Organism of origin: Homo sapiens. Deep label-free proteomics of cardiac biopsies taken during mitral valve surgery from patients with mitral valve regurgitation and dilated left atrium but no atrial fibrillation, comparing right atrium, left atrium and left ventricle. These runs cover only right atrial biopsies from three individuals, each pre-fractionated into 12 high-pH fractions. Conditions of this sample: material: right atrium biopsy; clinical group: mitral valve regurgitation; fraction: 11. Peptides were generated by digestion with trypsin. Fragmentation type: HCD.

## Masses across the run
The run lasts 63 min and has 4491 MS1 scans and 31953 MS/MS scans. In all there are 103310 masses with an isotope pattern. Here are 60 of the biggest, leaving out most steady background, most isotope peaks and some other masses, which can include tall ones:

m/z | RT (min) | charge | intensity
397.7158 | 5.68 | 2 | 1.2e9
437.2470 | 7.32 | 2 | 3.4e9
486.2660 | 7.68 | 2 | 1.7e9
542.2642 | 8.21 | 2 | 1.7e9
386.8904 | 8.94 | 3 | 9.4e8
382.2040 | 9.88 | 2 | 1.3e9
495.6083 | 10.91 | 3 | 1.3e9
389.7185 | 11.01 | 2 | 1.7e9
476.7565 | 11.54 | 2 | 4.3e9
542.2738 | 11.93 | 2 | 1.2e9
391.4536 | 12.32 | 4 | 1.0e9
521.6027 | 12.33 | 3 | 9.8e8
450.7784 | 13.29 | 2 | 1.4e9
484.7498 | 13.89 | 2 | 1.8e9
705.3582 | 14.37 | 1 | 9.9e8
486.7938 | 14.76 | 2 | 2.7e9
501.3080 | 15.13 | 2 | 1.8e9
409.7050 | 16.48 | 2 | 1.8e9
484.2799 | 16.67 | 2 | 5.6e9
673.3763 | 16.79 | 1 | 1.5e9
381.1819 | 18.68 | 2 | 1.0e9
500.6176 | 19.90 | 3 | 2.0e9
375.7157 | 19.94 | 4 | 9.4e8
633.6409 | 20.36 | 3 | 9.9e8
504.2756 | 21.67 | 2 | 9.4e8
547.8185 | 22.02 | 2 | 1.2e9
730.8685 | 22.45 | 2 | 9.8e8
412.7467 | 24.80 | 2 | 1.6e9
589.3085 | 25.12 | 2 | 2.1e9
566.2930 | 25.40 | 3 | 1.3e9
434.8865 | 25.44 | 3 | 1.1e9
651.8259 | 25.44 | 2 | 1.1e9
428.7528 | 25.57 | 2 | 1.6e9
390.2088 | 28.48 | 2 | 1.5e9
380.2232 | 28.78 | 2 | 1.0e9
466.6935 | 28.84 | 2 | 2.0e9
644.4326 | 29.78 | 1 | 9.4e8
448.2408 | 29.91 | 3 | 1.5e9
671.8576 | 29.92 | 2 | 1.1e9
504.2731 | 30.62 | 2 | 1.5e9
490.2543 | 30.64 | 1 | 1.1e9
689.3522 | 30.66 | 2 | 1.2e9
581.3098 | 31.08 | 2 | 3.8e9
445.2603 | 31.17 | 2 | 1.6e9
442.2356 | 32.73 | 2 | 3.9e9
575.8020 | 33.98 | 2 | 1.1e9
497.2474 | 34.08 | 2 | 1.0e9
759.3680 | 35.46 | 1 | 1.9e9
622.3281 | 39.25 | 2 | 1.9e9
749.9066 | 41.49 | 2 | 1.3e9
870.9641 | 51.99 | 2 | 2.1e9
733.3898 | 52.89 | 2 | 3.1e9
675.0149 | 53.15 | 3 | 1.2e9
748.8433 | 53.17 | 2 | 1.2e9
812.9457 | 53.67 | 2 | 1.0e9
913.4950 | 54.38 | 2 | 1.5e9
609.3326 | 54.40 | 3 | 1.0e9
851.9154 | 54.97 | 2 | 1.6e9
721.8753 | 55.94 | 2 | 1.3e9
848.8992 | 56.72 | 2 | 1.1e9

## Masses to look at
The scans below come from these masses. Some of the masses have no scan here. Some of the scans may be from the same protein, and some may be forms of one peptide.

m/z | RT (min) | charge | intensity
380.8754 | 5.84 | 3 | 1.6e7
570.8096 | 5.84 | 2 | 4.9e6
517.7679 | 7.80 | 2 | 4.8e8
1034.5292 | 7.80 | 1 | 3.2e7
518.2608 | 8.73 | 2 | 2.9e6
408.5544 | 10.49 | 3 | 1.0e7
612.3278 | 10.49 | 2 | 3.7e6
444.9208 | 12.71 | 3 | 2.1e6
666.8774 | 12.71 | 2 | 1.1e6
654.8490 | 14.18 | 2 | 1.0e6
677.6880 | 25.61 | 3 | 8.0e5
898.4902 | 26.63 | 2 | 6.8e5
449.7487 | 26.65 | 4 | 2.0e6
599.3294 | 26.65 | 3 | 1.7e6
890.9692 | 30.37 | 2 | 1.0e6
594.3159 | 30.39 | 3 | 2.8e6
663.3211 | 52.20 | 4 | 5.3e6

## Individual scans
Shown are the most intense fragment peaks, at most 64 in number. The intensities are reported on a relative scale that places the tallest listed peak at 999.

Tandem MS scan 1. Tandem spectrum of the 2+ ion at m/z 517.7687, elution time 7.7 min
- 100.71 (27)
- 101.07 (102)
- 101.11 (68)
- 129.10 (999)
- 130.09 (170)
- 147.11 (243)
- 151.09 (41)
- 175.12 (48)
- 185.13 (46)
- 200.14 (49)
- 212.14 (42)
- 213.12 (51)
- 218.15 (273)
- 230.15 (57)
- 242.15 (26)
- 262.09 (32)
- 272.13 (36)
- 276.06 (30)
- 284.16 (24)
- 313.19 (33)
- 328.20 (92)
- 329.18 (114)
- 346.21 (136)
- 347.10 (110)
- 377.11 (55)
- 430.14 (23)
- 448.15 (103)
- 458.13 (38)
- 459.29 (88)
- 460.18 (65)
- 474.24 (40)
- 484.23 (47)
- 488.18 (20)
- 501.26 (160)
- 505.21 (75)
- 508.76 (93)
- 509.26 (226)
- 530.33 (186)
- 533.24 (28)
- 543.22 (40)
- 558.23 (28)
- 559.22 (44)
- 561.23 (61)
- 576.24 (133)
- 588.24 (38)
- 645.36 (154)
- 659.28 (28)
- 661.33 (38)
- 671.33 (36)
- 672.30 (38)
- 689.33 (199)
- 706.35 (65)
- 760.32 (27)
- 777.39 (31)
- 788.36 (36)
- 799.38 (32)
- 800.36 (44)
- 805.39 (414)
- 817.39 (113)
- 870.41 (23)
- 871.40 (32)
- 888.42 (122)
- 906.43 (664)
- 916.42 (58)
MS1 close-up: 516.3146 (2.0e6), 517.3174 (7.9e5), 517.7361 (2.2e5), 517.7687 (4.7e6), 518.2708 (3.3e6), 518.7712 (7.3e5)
Fragment ions: 101.07 imm(Q), 101.11 a1, 129.10 y1-18, 130.09 y1-17, 147.11 y1, 185.13 internal AL, 200.14 y2-18, 212.14 b2-18, 213.12 b2-17, 218.15 y2, 230.15 b2, 242.15 internal LQ, 262.09 internal TC[+57.0215], 276.06 internal C[+57.0215]D, 313.19 internal ALQ, 328.20 y3-18, 329.18 y3-17, 346.21 y3, 347.10 internal C[+57.0215]DA, 377.11 internal TC[+57.0215]D, 448.15 internal TC[+57.0215]DA, 459.29 y4, 460.18 internal C[+57.0215]DAL, 488.18 b4-17, 505.21 b4, 508.76 prec-18^2+, 509.26 prec-17^2+, 530.33 y5, 558.23 b5-18, 559.22 b5-17, 576.24 b5, 645.36 y6, 661.33 a6, 672.30 b6-17, 689.33 b6, 788.36 y7-17, 799.38 b7-18, 800.36 b7-17, 805.39 y7, 817.39 b7, 870.41 b8-18, 871.40 b8-17, 888.42 b8, 906.43 y8
Peptide: KTC[+57.0215]DALQAK (0.99)

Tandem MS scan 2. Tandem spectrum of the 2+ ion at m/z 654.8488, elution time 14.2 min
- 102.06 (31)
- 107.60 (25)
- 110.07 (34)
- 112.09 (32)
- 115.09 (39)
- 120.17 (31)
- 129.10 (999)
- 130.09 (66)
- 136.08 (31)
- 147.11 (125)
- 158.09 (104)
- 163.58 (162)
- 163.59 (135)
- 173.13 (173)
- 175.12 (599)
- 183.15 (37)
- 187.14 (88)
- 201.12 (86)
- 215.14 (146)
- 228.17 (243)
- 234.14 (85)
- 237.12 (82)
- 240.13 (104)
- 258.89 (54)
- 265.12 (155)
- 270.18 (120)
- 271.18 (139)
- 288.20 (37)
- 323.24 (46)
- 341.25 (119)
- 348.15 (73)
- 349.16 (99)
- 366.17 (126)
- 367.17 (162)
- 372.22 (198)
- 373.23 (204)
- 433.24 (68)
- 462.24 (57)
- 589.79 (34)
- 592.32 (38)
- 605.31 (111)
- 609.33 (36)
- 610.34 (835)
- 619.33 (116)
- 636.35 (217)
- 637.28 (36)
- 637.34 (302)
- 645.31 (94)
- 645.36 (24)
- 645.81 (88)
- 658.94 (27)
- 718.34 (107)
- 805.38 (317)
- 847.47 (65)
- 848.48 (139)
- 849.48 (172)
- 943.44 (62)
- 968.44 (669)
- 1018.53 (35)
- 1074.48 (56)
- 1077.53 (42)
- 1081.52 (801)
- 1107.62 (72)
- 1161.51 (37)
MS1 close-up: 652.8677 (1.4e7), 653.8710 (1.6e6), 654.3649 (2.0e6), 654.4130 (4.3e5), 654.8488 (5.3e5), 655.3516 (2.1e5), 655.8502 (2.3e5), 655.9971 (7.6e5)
Fragment ions: 112.09 imm(R-17), 136.08 imm(Y), 158.09 y1-17, 175.12 y1, 228.17 b2, 323.24 b3-18, 341.25 b3, 605.31 y11^2+, 718.34 y7, 805.38 y8, 968.44 y9, 1081.52 y10
Peptide: VKIYSSNSGPTR (0.99)

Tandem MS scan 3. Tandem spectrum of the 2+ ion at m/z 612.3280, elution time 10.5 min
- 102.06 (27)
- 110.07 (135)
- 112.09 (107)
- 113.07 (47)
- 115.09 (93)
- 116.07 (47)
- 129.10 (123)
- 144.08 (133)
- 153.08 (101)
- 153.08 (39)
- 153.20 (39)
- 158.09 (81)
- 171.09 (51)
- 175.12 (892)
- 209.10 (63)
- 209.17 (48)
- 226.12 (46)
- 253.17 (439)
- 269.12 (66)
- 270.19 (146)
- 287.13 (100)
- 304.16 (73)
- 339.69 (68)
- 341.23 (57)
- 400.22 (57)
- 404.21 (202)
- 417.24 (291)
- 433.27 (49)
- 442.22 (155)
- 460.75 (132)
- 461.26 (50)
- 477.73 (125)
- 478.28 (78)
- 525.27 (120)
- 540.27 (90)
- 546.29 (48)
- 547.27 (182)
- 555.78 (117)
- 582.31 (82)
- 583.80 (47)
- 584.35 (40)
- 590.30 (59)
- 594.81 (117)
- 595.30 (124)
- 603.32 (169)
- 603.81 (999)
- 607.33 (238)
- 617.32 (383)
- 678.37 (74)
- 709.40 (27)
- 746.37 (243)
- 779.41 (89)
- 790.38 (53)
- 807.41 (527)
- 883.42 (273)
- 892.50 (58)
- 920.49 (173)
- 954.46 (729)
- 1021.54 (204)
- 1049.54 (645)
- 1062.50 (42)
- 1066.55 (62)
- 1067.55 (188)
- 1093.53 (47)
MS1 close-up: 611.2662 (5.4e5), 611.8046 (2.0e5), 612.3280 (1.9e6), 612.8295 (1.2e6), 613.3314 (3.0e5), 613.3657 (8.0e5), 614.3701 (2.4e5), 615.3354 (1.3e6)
Fragment ions: 102.06 imm(E), 110.07 imm(H), 112.09 imm(R-17), 158.09 y1-17, 175.12 y1, 209.10 internal AH, 253.17 b2-17, 270.19 b2, 287.13 y2-17, 304.16 y2, 339.69 b6^2+, 341.23 b3, 400.22 y3-17, 404.21 b7^2+, 417.24 y3, 442.22 y7^2+, 460.75 b8^2+, 461.26 b4-17, 477.73 y8^2+, 478.28 b4, 525.27 b9^2+, 546.29 y4, 547.27 y9-17^2+, 555.78 y9^2+, 590.30 b5-17, 603.32 prec-18^2+, 603.81 prec-17^2+, 607.33 b5, 617.32 y5, 678.37 b6, 746.37 y6, 779.41 a7, 790.38 b7-17, 807.41 b7, 883.42 y7, 892.50 a8, 920.49 b8, 954.46 y8, 1021.54 a9, 1049.54 b9, 1093.53 y9-17
Peptide: IRAHEAELER (0.99)

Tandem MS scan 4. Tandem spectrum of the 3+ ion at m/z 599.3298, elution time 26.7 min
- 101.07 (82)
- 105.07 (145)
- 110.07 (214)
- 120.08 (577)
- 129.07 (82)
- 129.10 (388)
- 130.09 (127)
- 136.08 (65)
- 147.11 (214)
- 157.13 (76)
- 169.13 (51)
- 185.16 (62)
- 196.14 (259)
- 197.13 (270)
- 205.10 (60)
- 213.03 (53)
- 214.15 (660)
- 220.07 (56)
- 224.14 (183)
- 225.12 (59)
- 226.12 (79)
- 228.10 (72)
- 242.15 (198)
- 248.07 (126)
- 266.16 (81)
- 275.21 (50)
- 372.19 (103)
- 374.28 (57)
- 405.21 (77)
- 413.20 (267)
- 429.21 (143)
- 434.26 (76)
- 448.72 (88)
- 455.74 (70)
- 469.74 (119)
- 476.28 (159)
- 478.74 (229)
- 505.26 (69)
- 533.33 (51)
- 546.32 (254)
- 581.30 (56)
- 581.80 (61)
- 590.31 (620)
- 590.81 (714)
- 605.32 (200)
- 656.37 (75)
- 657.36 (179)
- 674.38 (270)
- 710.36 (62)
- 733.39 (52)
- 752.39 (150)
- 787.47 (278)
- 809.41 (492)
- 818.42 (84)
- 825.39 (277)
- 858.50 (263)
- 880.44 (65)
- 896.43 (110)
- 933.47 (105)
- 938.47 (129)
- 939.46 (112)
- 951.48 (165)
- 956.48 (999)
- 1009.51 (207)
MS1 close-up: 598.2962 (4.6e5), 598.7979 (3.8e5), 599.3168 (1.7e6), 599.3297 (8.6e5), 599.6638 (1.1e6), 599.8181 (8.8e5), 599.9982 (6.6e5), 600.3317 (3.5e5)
Fragment ions: 101.07 imm(Q), 110.07 imm(H), 129.10 y1-18, 130.09 y1-17, 147.11 y1, 266.16 b2, 374.28 y3, 413.20 b7^2+, 469.74 b8^2+, 505.26 b9^2+, 546.32 y5, 656.37 y6-18, 657.36 y6-17, 674.38 y6, 710.36 b6, 787.47 y7, 825.39 b7, 858.50 y8, 938.47 b8, 1009.51 b9
Peptide: HKLMEADIAIQGDKVK (0.99)
Further peaks fit a co-eluting peptide: QIFGFESNKK [z=2] - 242.15 b2, 275.21 y2, 476.28 y4, 605.32 y5, 752.39 y6, 809.41 y7, 956.48 y8

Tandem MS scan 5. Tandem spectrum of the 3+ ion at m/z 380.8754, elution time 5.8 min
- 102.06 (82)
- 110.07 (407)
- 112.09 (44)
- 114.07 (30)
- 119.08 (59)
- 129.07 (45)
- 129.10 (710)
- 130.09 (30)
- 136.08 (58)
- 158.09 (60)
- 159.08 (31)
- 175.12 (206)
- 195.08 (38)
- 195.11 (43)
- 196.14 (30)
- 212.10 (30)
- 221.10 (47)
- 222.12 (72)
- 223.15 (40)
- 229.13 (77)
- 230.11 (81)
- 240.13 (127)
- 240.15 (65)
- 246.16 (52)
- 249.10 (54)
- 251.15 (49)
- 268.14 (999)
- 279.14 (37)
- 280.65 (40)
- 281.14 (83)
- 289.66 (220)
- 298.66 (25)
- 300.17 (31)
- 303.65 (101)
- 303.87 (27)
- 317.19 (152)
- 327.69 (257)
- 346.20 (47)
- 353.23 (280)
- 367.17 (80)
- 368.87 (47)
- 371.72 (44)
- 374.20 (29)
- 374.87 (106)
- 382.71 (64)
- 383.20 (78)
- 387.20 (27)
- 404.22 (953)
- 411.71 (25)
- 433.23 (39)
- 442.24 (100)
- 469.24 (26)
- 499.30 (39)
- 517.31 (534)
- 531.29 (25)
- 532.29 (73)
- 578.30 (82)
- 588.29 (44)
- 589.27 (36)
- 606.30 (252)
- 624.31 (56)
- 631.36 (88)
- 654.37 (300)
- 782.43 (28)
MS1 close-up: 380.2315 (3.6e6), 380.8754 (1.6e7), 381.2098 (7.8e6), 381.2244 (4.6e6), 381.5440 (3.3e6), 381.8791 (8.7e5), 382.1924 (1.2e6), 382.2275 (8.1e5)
Fragment ions: 102.06 a1, 110.07 imm(H), 112.09 imm(R-17), 158.09 y1-17, 159.08 internal SA, 175.12 y1, 212.10 internal TQ-18, 223.15 internal HL-28, 229.13 y2-17, 230.11 internal TQ, 240.13 b2-18, 246.16 y2, 251.15 internal HL, 300.17 y3-17, 303.65 b5-18^2+, 317.19 y3, 327.69 y6^2+, 367.17 internal TQH, 374.87 prec-18^3+, 382.71 y7-18^2+, 383.20 y7-17^2+, 387.20 y4-17, 404.22 y4, 433.23 y8-18^2+, 442.24 y8^2+, 469.24 b4-18, 499.30 y5-18, 517.31 y5, 606.30 b5-18, 624.31 b5, 654.37 y6, 782.43 y7
Peptide: EKTQHLSAAR (0.99)

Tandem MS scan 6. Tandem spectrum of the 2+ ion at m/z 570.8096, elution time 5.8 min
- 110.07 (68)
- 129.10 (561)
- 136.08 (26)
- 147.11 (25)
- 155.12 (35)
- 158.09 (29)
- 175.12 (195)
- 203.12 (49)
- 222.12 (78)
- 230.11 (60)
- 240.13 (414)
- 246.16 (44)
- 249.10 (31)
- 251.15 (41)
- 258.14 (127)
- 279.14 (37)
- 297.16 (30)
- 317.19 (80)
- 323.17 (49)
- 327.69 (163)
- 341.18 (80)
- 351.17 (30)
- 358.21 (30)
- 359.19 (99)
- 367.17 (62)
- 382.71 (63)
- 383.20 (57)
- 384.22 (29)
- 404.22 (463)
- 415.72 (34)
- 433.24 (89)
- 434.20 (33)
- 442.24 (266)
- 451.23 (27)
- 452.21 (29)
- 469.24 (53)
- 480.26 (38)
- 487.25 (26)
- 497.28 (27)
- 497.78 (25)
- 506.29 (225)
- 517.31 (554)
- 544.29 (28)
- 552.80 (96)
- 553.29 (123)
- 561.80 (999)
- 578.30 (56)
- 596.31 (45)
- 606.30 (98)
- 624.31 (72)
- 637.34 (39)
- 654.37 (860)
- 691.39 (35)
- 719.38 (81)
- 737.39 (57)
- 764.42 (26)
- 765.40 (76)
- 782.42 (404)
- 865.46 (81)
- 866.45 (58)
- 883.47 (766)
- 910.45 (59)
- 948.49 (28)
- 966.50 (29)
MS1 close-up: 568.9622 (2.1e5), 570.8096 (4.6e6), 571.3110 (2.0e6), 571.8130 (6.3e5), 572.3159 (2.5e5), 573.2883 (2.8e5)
The same neutral mass as scan 5, at another charge and at about the same time. Recurring here: that scan's y2, y3, y4, y5, y6, y6^2+, y7 and y8^2+.
Fragment ions: 110.07 imm(H), 158.09 y1-17, 175.12 y1, 230.11 internal TQ, 240.13 b2-18, 246.16 y2, 251.15 internal HL, 258.14 b2, 317.19 y3, 327.69 y6^2+, 341.18 b3-18, 358.21 internal KTQ, 359.19 b3, 367.17 internal TQH, 382.71 y7-18^2+, 383.20 y7-17^2+, 404.22 y4, 433.24 y8-18^2+, 442.24 y8^2+, 469.24 b4-18, 480.26 internal TQHL, 487.25 b4, 497.28 y9-18^2+, 497.78 y9-17^2+, 506.29 y9^2+, 517.31 y5, 561.80 prec-18^2+, 596.31 a5, 606.30 b5-18, 624.31 b5, 637.34 y6-17, 654.37 y6, 719.38 b6-18, 737.39 b6, 764.42 y7-18, 765.40 y7-17, 782.42 y7, 865.46 y8-18, 866.45 y8-17, 883.47 y8, 948.49 b9-18, 966.50 b9
Peptide: EKTQHLSAAR (0.99)

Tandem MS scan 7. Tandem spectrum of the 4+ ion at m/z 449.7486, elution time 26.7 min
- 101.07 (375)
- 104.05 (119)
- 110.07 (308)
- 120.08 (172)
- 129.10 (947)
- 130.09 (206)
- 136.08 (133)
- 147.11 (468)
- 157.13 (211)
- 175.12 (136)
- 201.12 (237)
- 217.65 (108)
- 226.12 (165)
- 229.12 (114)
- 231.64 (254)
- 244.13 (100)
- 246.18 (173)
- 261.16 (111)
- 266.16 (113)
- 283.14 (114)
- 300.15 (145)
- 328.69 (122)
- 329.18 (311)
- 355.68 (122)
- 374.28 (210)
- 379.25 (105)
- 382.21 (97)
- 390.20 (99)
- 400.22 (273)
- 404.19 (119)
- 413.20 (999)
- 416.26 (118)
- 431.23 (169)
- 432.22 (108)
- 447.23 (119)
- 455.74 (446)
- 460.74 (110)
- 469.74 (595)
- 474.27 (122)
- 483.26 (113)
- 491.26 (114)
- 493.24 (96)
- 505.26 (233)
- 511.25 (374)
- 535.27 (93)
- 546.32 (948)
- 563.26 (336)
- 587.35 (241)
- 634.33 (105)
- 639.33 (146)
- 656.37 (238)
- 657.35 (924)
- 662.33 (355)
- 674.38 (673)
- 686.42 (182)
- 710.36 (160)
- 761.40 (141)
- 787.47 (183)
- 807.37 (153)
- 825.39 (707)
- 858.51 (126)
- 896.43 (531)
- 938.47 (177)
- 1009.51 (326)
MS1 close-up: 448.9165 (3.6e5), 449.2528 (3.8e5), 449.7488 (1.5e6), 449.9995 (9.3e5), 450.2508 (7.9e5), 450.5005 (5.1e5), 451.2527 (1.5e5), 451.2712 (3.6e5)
Same neutral mass as scan 4, in a different charge state and at about the same time. Recurring here: scan 4's b9, b9^2+, y1, y3, y5, y6, y7 and y8.
Fragment ions: 101.07 imm(Q), 104.05 imm(M), 110.07 imm(H), 129.10 y1-18, 130.09 y1-17, 147.11 y1, 201.12 internal DI-28, 229.12 internal DI, 244.13 internal DK, 246.18 y2, 266.16 b2, 300.15 internal ADI, 328.69 y6-18^2+, 329.18 y6-17^2+, 355.68 b6^2+, 374.28 y3, 379.25 b3, 400.22 internal GDKV, 404.19 b7-18^2+, 413.20 b7^2+, 460.74 b8-18^2+, 469.74 b8^2+, 505.26 b9^2+, 546.32 y5, 639.33 b5, 656.37 y6-18, 657.35 y6-17, 674.38 y6, 710.36 b6, 787.47 y7, 807.37 b7-18, 825.39 b7, 858.51 y8, 938.47 b8, 1009.51 b9
Peptide: HKLMEADIAIQGDKVK (0.99)

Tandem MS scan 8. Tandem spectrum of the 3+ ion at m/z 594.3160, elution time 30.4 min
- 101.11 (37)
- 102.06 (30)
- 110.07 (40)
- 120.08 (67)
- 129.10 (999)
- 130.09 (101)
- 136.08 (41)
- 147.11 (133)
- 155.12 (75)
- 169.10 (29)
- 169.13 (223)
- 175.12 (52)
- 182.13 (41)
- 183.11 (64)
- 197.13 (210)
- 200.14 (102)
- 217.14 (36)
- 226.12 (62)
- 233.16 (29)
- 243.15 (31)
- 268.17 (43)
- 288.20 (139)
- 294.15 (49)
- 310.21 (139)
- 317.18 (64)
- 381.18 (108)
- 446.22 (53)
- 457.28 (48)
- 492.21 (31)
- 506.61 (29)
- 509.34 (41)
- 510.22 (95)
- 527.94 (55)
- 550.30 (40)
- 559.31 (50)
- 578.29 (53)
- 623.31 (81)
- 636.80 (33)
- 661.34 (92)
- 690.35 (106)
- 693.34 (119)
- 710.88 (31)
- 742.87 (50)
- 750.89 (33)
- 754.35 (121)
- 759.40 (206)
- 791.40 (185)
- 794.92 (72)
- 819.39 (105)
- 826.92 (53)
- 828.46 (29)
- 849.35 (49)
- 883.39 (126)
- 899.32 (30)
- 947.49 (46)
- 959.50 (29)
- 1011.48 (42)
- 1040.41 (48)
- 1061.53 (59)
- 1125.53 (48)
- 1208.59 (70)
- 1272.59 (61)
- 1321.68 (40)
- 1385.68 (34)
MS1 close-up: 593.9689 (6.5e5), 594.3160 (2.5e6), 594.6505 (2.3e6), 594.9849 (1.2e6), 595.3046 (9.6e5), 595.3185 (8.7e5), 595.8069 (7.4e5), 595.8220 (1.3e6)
Fragment ions: 101.11 a1, 102.06 imm(E), 120.08 imm(F), 129.10 y1-18, 130.09 y1-17, 147.11 y1, 182.13 b2-18, 183.11 b2-17, 200.14 b2, 268.17 internal APV, 294.15 y2, 310.21 internal PVL, 317.18 y3-64, 381.18 y3, 446.22 y4-64, 457.28 internal PVLF, 492.21 y4-18, 509.34 b5, 510.22 y4, 527.94 y13^3+, 559.31 y5-64, 623.31 y5, 636.80 y10^2+, 661.34 y11-64^2+, 690.35 y6-64, 693.34 y11^2+, 710.88 y12-64^2+, 742.87 y12^2+, 754.35 y6, 759.40 y13-64^2+, 791.40 y13^2+, 794.92 y14-64^2+, 819.39 y7-64, 826.92 y14^2+, 883.39 y7, 947.49 y8-64, 1011.48 y8, 1061.53 y9-64, 1125.53 y9, 1208.59 y10-64, 1272.59 y10, 1321.68 y11-64, 1385.68 y11
Peptide: KAPVLFNKEMIESM[+15.9949]K (0.99)

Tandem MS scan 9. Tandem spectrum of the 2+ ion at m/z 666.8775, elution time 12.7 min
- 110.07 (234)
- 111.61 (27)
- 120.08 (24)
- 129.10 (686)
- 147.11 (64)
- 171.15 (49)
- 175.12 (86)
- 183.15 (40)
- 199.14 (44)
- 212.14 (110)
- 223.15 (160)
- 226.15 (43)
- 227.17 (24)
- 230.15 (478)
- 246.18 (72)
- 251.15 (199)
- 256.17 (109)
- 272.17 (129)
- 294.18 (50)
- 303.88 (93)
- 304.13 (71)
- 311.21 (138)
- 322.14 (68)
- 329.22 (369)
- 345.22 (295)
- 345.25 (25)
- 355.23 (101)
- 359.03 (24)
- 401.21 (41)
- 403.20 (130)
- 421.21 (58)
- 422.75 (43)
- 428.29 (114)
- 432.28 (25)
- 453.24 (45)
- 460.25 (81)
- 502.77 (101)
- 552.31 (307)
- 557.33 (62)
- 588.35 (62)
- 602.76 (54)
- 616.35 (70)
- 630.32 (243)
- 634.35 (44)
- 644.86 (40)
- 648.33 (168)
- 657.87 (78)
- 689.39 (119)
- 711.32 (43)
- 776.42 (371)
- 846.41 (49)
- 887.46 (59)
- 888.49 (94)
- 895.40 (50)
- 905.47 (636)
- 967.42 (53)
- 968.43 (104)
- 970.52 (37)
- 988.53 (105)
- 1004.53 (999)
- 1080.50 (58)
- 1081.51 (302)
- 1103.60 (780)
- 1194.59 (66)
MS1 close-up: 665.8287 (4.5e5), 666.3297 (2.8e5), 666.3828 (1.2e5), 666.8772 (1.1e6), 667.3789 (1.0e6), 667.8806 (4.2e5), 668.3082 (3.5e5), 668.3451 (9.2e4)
Fragment ions: 171.15 internal VV-28, 175.12 y1, 199.14 internal VV, 212.14 b2-18, 230.15 b2, 311.21 b3-18, 329.22 b3, 345.22 y3, 428.29 b4, 453.24 y8^2+, 460.25 y4, 502.77 y9^2+, 552.31 y10^2+, 557.33 b5, 588.35 y5, 616.35 y11^2+, 657.87 prec-18^2+, 689.39 y6, 776.42 y7, 887.46 y8-18, 905.47 y8, 970.52 b9-18, 988.53 b9, 1004.53 y9, 1103.60 y10
Peptide: TKVVESTKDLGR (0.99)

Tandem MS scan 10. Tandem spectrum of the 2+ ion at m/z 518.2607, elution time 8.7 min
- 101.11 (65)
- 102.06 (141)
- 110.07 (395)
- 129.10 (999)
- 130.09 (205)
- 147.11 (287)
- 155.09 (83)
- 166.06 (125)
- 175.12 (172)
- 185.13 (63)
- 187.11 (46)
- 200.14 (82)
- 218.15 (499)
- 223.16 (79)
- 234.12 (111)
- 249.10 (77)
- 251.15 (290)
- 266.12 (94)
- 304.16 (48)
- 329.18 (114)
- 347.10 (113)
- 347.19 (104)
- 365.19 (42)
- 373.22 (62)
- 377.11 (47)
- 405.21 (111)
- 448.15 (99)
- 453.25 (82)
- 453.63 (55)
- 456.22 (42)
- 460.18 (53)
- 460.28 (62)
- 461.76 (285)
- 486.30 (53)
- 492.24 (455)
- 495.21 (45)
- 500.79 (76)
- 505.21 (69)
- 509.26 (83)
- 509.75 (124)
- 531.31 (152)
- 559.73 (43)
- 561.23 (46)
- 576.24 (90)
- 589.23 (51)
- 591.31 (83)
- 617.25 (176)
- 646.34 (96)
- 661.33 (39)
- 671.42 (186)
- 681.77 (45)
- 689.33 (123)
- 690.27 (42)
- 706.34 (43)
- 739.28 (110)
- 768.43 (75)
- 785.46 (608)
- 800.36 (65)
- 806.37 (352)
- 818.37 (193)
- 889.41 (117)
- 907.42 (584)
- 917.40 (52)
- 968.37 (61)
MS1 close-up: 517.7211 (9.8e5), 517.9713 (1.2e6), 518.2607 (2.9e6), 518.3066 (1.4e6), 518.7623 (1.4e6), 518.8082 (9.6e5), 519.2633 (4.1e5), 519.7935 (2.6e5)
Relative to scan 1, the neutral mass is about 0.98 Da heavier. The peaks in common include scan 1's b4, b5, b6, y1 and y2. Shifted by that mass: that scan's b7 to 818.37, b8 to 889.41, y3 to 347.19, y4 to 460.28, y5 to 531.31.
Fragment ions: 101.11 a1, 129.10 y1-18, 130.09 y1-17, 147.11 y1, 200.14 y2-18, 218.15 y2, 329.18 y3-18, 347.10 internal C[+57.0215]DA, 347.19 y3, 377.11 internal TC[+57.0215]D, 448.15 internal TC[+57.0215]DA, 460.18 internal C[+57.0215]DAL, 460.28 y4, 505.21 b4, 509.26 prec-18^2+, 509.75 prec-17^2+, 531.31 y5, 576.24 b5, 646.34 y6, 661.33 a6, 689.33 b6, 800.36 b7-18, 806.37 y7, 818.37 b7, 889.41 b8, 907.42 y8
Peptide: KTC[+57.0215]DALQ[+0.9840]AK (0.99)

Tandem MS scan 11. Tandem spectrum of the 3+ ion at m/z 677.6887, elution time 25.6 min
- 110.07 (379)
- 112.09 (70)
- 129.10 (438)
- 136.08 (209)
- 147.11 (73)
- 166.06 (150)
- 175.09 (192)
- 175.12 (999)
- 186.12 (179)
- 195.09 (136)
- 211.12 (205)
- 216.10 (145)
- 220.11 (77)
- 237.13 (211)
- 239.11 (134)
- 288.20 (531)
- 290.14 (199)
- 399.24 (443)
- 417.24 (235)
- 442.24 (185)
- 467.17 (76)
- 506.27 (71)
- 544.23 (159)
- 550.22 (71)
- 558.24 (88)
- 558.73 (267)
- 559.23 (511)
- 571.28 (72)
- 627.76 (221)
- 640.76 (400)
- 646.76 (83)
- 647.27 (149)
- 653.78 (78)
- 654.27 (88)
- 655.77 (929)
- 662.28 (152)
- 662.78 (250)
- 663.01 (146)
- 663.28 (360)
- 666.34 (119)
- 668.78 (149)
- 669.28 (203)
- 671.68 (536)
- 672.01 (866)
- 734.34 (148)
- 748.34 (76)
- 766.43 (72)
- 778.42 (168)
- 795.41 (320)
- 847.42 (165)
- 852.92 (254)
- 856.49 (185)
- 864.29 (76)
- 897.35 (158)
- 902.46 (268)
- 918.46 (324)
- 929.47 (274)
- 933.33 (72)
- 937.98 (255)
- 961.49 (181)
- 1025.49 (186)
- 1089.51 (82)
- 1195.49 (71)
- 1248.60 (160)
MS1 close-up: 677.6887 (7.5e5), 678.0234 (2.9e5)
Fragment ions: 110.07 imm(H), 112.09 imm(R-17), 136.08 imm(Y), 175.12 y1, 211.12 b2-17, 442.24 b4, 571.28 b5, 671.68 prec-18^3+, 672.01 prec-17^3+, 734.34 b6, 766.43 y6-17, 795.41 y12^2+, 847.42 b7, 852.92 y13^2+, 902.46 y14^2+, 918.46 b8, 1248.60 b10
Peptide: ARVDEYLAW[+15.9949]QHTTLRR (0.75)

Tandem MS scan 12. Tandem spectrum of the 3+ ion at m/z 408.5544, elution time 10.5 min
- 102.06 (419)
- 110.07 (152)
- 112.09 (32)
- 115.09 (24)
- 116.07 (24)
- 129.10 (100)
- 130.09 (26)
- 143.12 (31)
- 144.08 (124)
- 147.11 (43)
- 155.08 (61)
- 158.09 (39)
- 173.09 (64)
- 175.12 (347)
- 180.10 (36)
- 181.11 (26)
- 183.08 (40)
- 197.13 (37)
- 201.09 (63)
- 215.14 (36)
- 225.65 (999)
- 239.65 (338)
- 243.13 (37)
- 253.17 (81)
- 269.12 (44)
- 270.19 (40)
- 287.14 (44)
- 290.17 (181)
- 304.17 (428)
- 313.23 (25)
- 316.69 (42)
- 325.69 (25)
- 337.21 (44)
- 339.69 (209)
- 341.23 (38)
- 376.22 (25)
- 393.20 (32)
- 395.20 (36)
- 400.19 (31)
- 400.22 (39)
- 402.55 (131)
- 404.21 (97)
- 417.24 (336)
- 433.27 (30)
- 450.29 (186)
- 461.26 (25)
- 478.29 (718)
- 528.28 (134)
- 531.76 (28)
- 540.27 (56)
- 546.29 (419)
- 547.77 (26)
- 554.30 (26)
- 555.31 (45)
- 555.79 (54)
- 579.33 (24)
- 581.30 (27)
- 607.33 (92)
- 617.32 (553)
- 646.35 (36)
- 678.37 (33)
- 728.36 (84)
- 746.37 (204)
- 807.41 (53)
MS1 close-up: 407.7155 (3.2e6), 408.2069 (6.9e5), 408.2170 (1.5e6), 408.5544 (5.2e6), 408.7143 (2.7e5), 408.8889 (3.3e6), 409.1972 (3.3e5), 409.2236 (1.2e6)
The same neutral mass as scan 3, at another charge and at about the same time. The peaks in common include that scan's b7, b7^2+, y1, y3, y4, y5, y6 and y9^2+.
Fragment ions: 102.06 imm(E), 110.07 imm(H), 112.09 imm(R-17), 158.09 y1-17, 173.09 internal EA-28, 175.12 y1, 183.08 internal EA-18, 201.09 internal EA, 215.14 internal EL-28, 239.65 b4^2+, 243.13 internal EL, 253.17 b2-17, 270.19 b2, 287.14 y2-17, 304.17 b5^2+, 313.23 a3, 339.69 b6^2+, 341.23 b3, 395.20 b7-18^2+, 400.22 y3-17, 402.55 prec-18^3+, 404.21 b7^2+, 417.24 y3, 450.29 a4, 461.26 b4-17, 478.29 b4, 528.28 y4-18, 546.29 y4, 555.79 y9^2+, 579.33 a5, 607.33 b5, 617.32 y5, 678.37 b6, 728.36 y6-18, 746.37 y6, 807.41 b7
Peptide: IRAHEAELER (0.99)

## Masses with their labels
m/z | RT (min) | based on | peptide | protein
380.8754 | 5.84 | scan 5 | EKTQHLSAAR | SPTB
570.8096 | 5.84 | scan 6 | EKTQHLSAAR | SPTB
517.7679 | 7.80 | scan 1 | KTC[+57.0215]DALQAK | NNT
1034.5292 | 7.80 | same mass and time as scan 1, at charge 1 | KTC[+57.0215]DALQAK | NNT
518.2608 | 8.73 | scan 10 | KTC[+57.0215]DALQ[+0.9840]AK | NNT
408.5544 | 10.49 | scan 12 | IRAHEAELER | ARHGAP10
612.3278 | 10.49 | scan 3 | IRAHEAELER | ARHGAP10
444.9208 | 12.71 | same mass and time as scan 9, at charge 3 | TKVVESTKDLGR | SPTB
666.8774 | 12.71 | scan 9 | TKVVESTKDLGR | SPTB
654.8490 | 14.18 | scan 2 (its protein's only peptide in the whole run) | VKIYSSNSGPTR | PTEN (or a close relative) (rests on one peptide)
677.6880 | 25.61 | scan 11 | ARVDEYLAW[+15.9949]QHTTLRR (uncertain) | GSTT1, if the peptide is right
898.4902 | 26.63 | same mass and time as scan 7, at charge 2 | HKLMEADIAIQGDKVK | SPTB
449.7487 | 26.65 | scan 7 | HKLMEADIAIQGDKVK | SPTB
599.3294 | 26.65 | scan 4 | HKLMEADIAIQGDKVK | SPTB
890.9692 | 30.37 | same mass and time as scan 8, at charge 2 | KAPVLFNKEMIESM[+15.9949]K | NNT
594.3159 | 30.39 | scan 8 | KAPVLFNKEMIESM[+15.9949]K | NNT
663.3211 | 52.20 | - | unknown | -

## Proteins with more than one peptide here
- Scans 1, 8 and 10: 2 peptides of NAD(P) transhydrogenase, mitochondrial (NNT, Q13423). These scans cover residues 324-338 and 1071-1079 of its 1086 residues.
- Scans 4, 5, 6, 7 and 9: 3 peptides of Spectrin beta chain, erythrocytic (SPTB, P11277). These scans cover residues 570-585, 974-985 and 1370-1379 of its 2137 residues.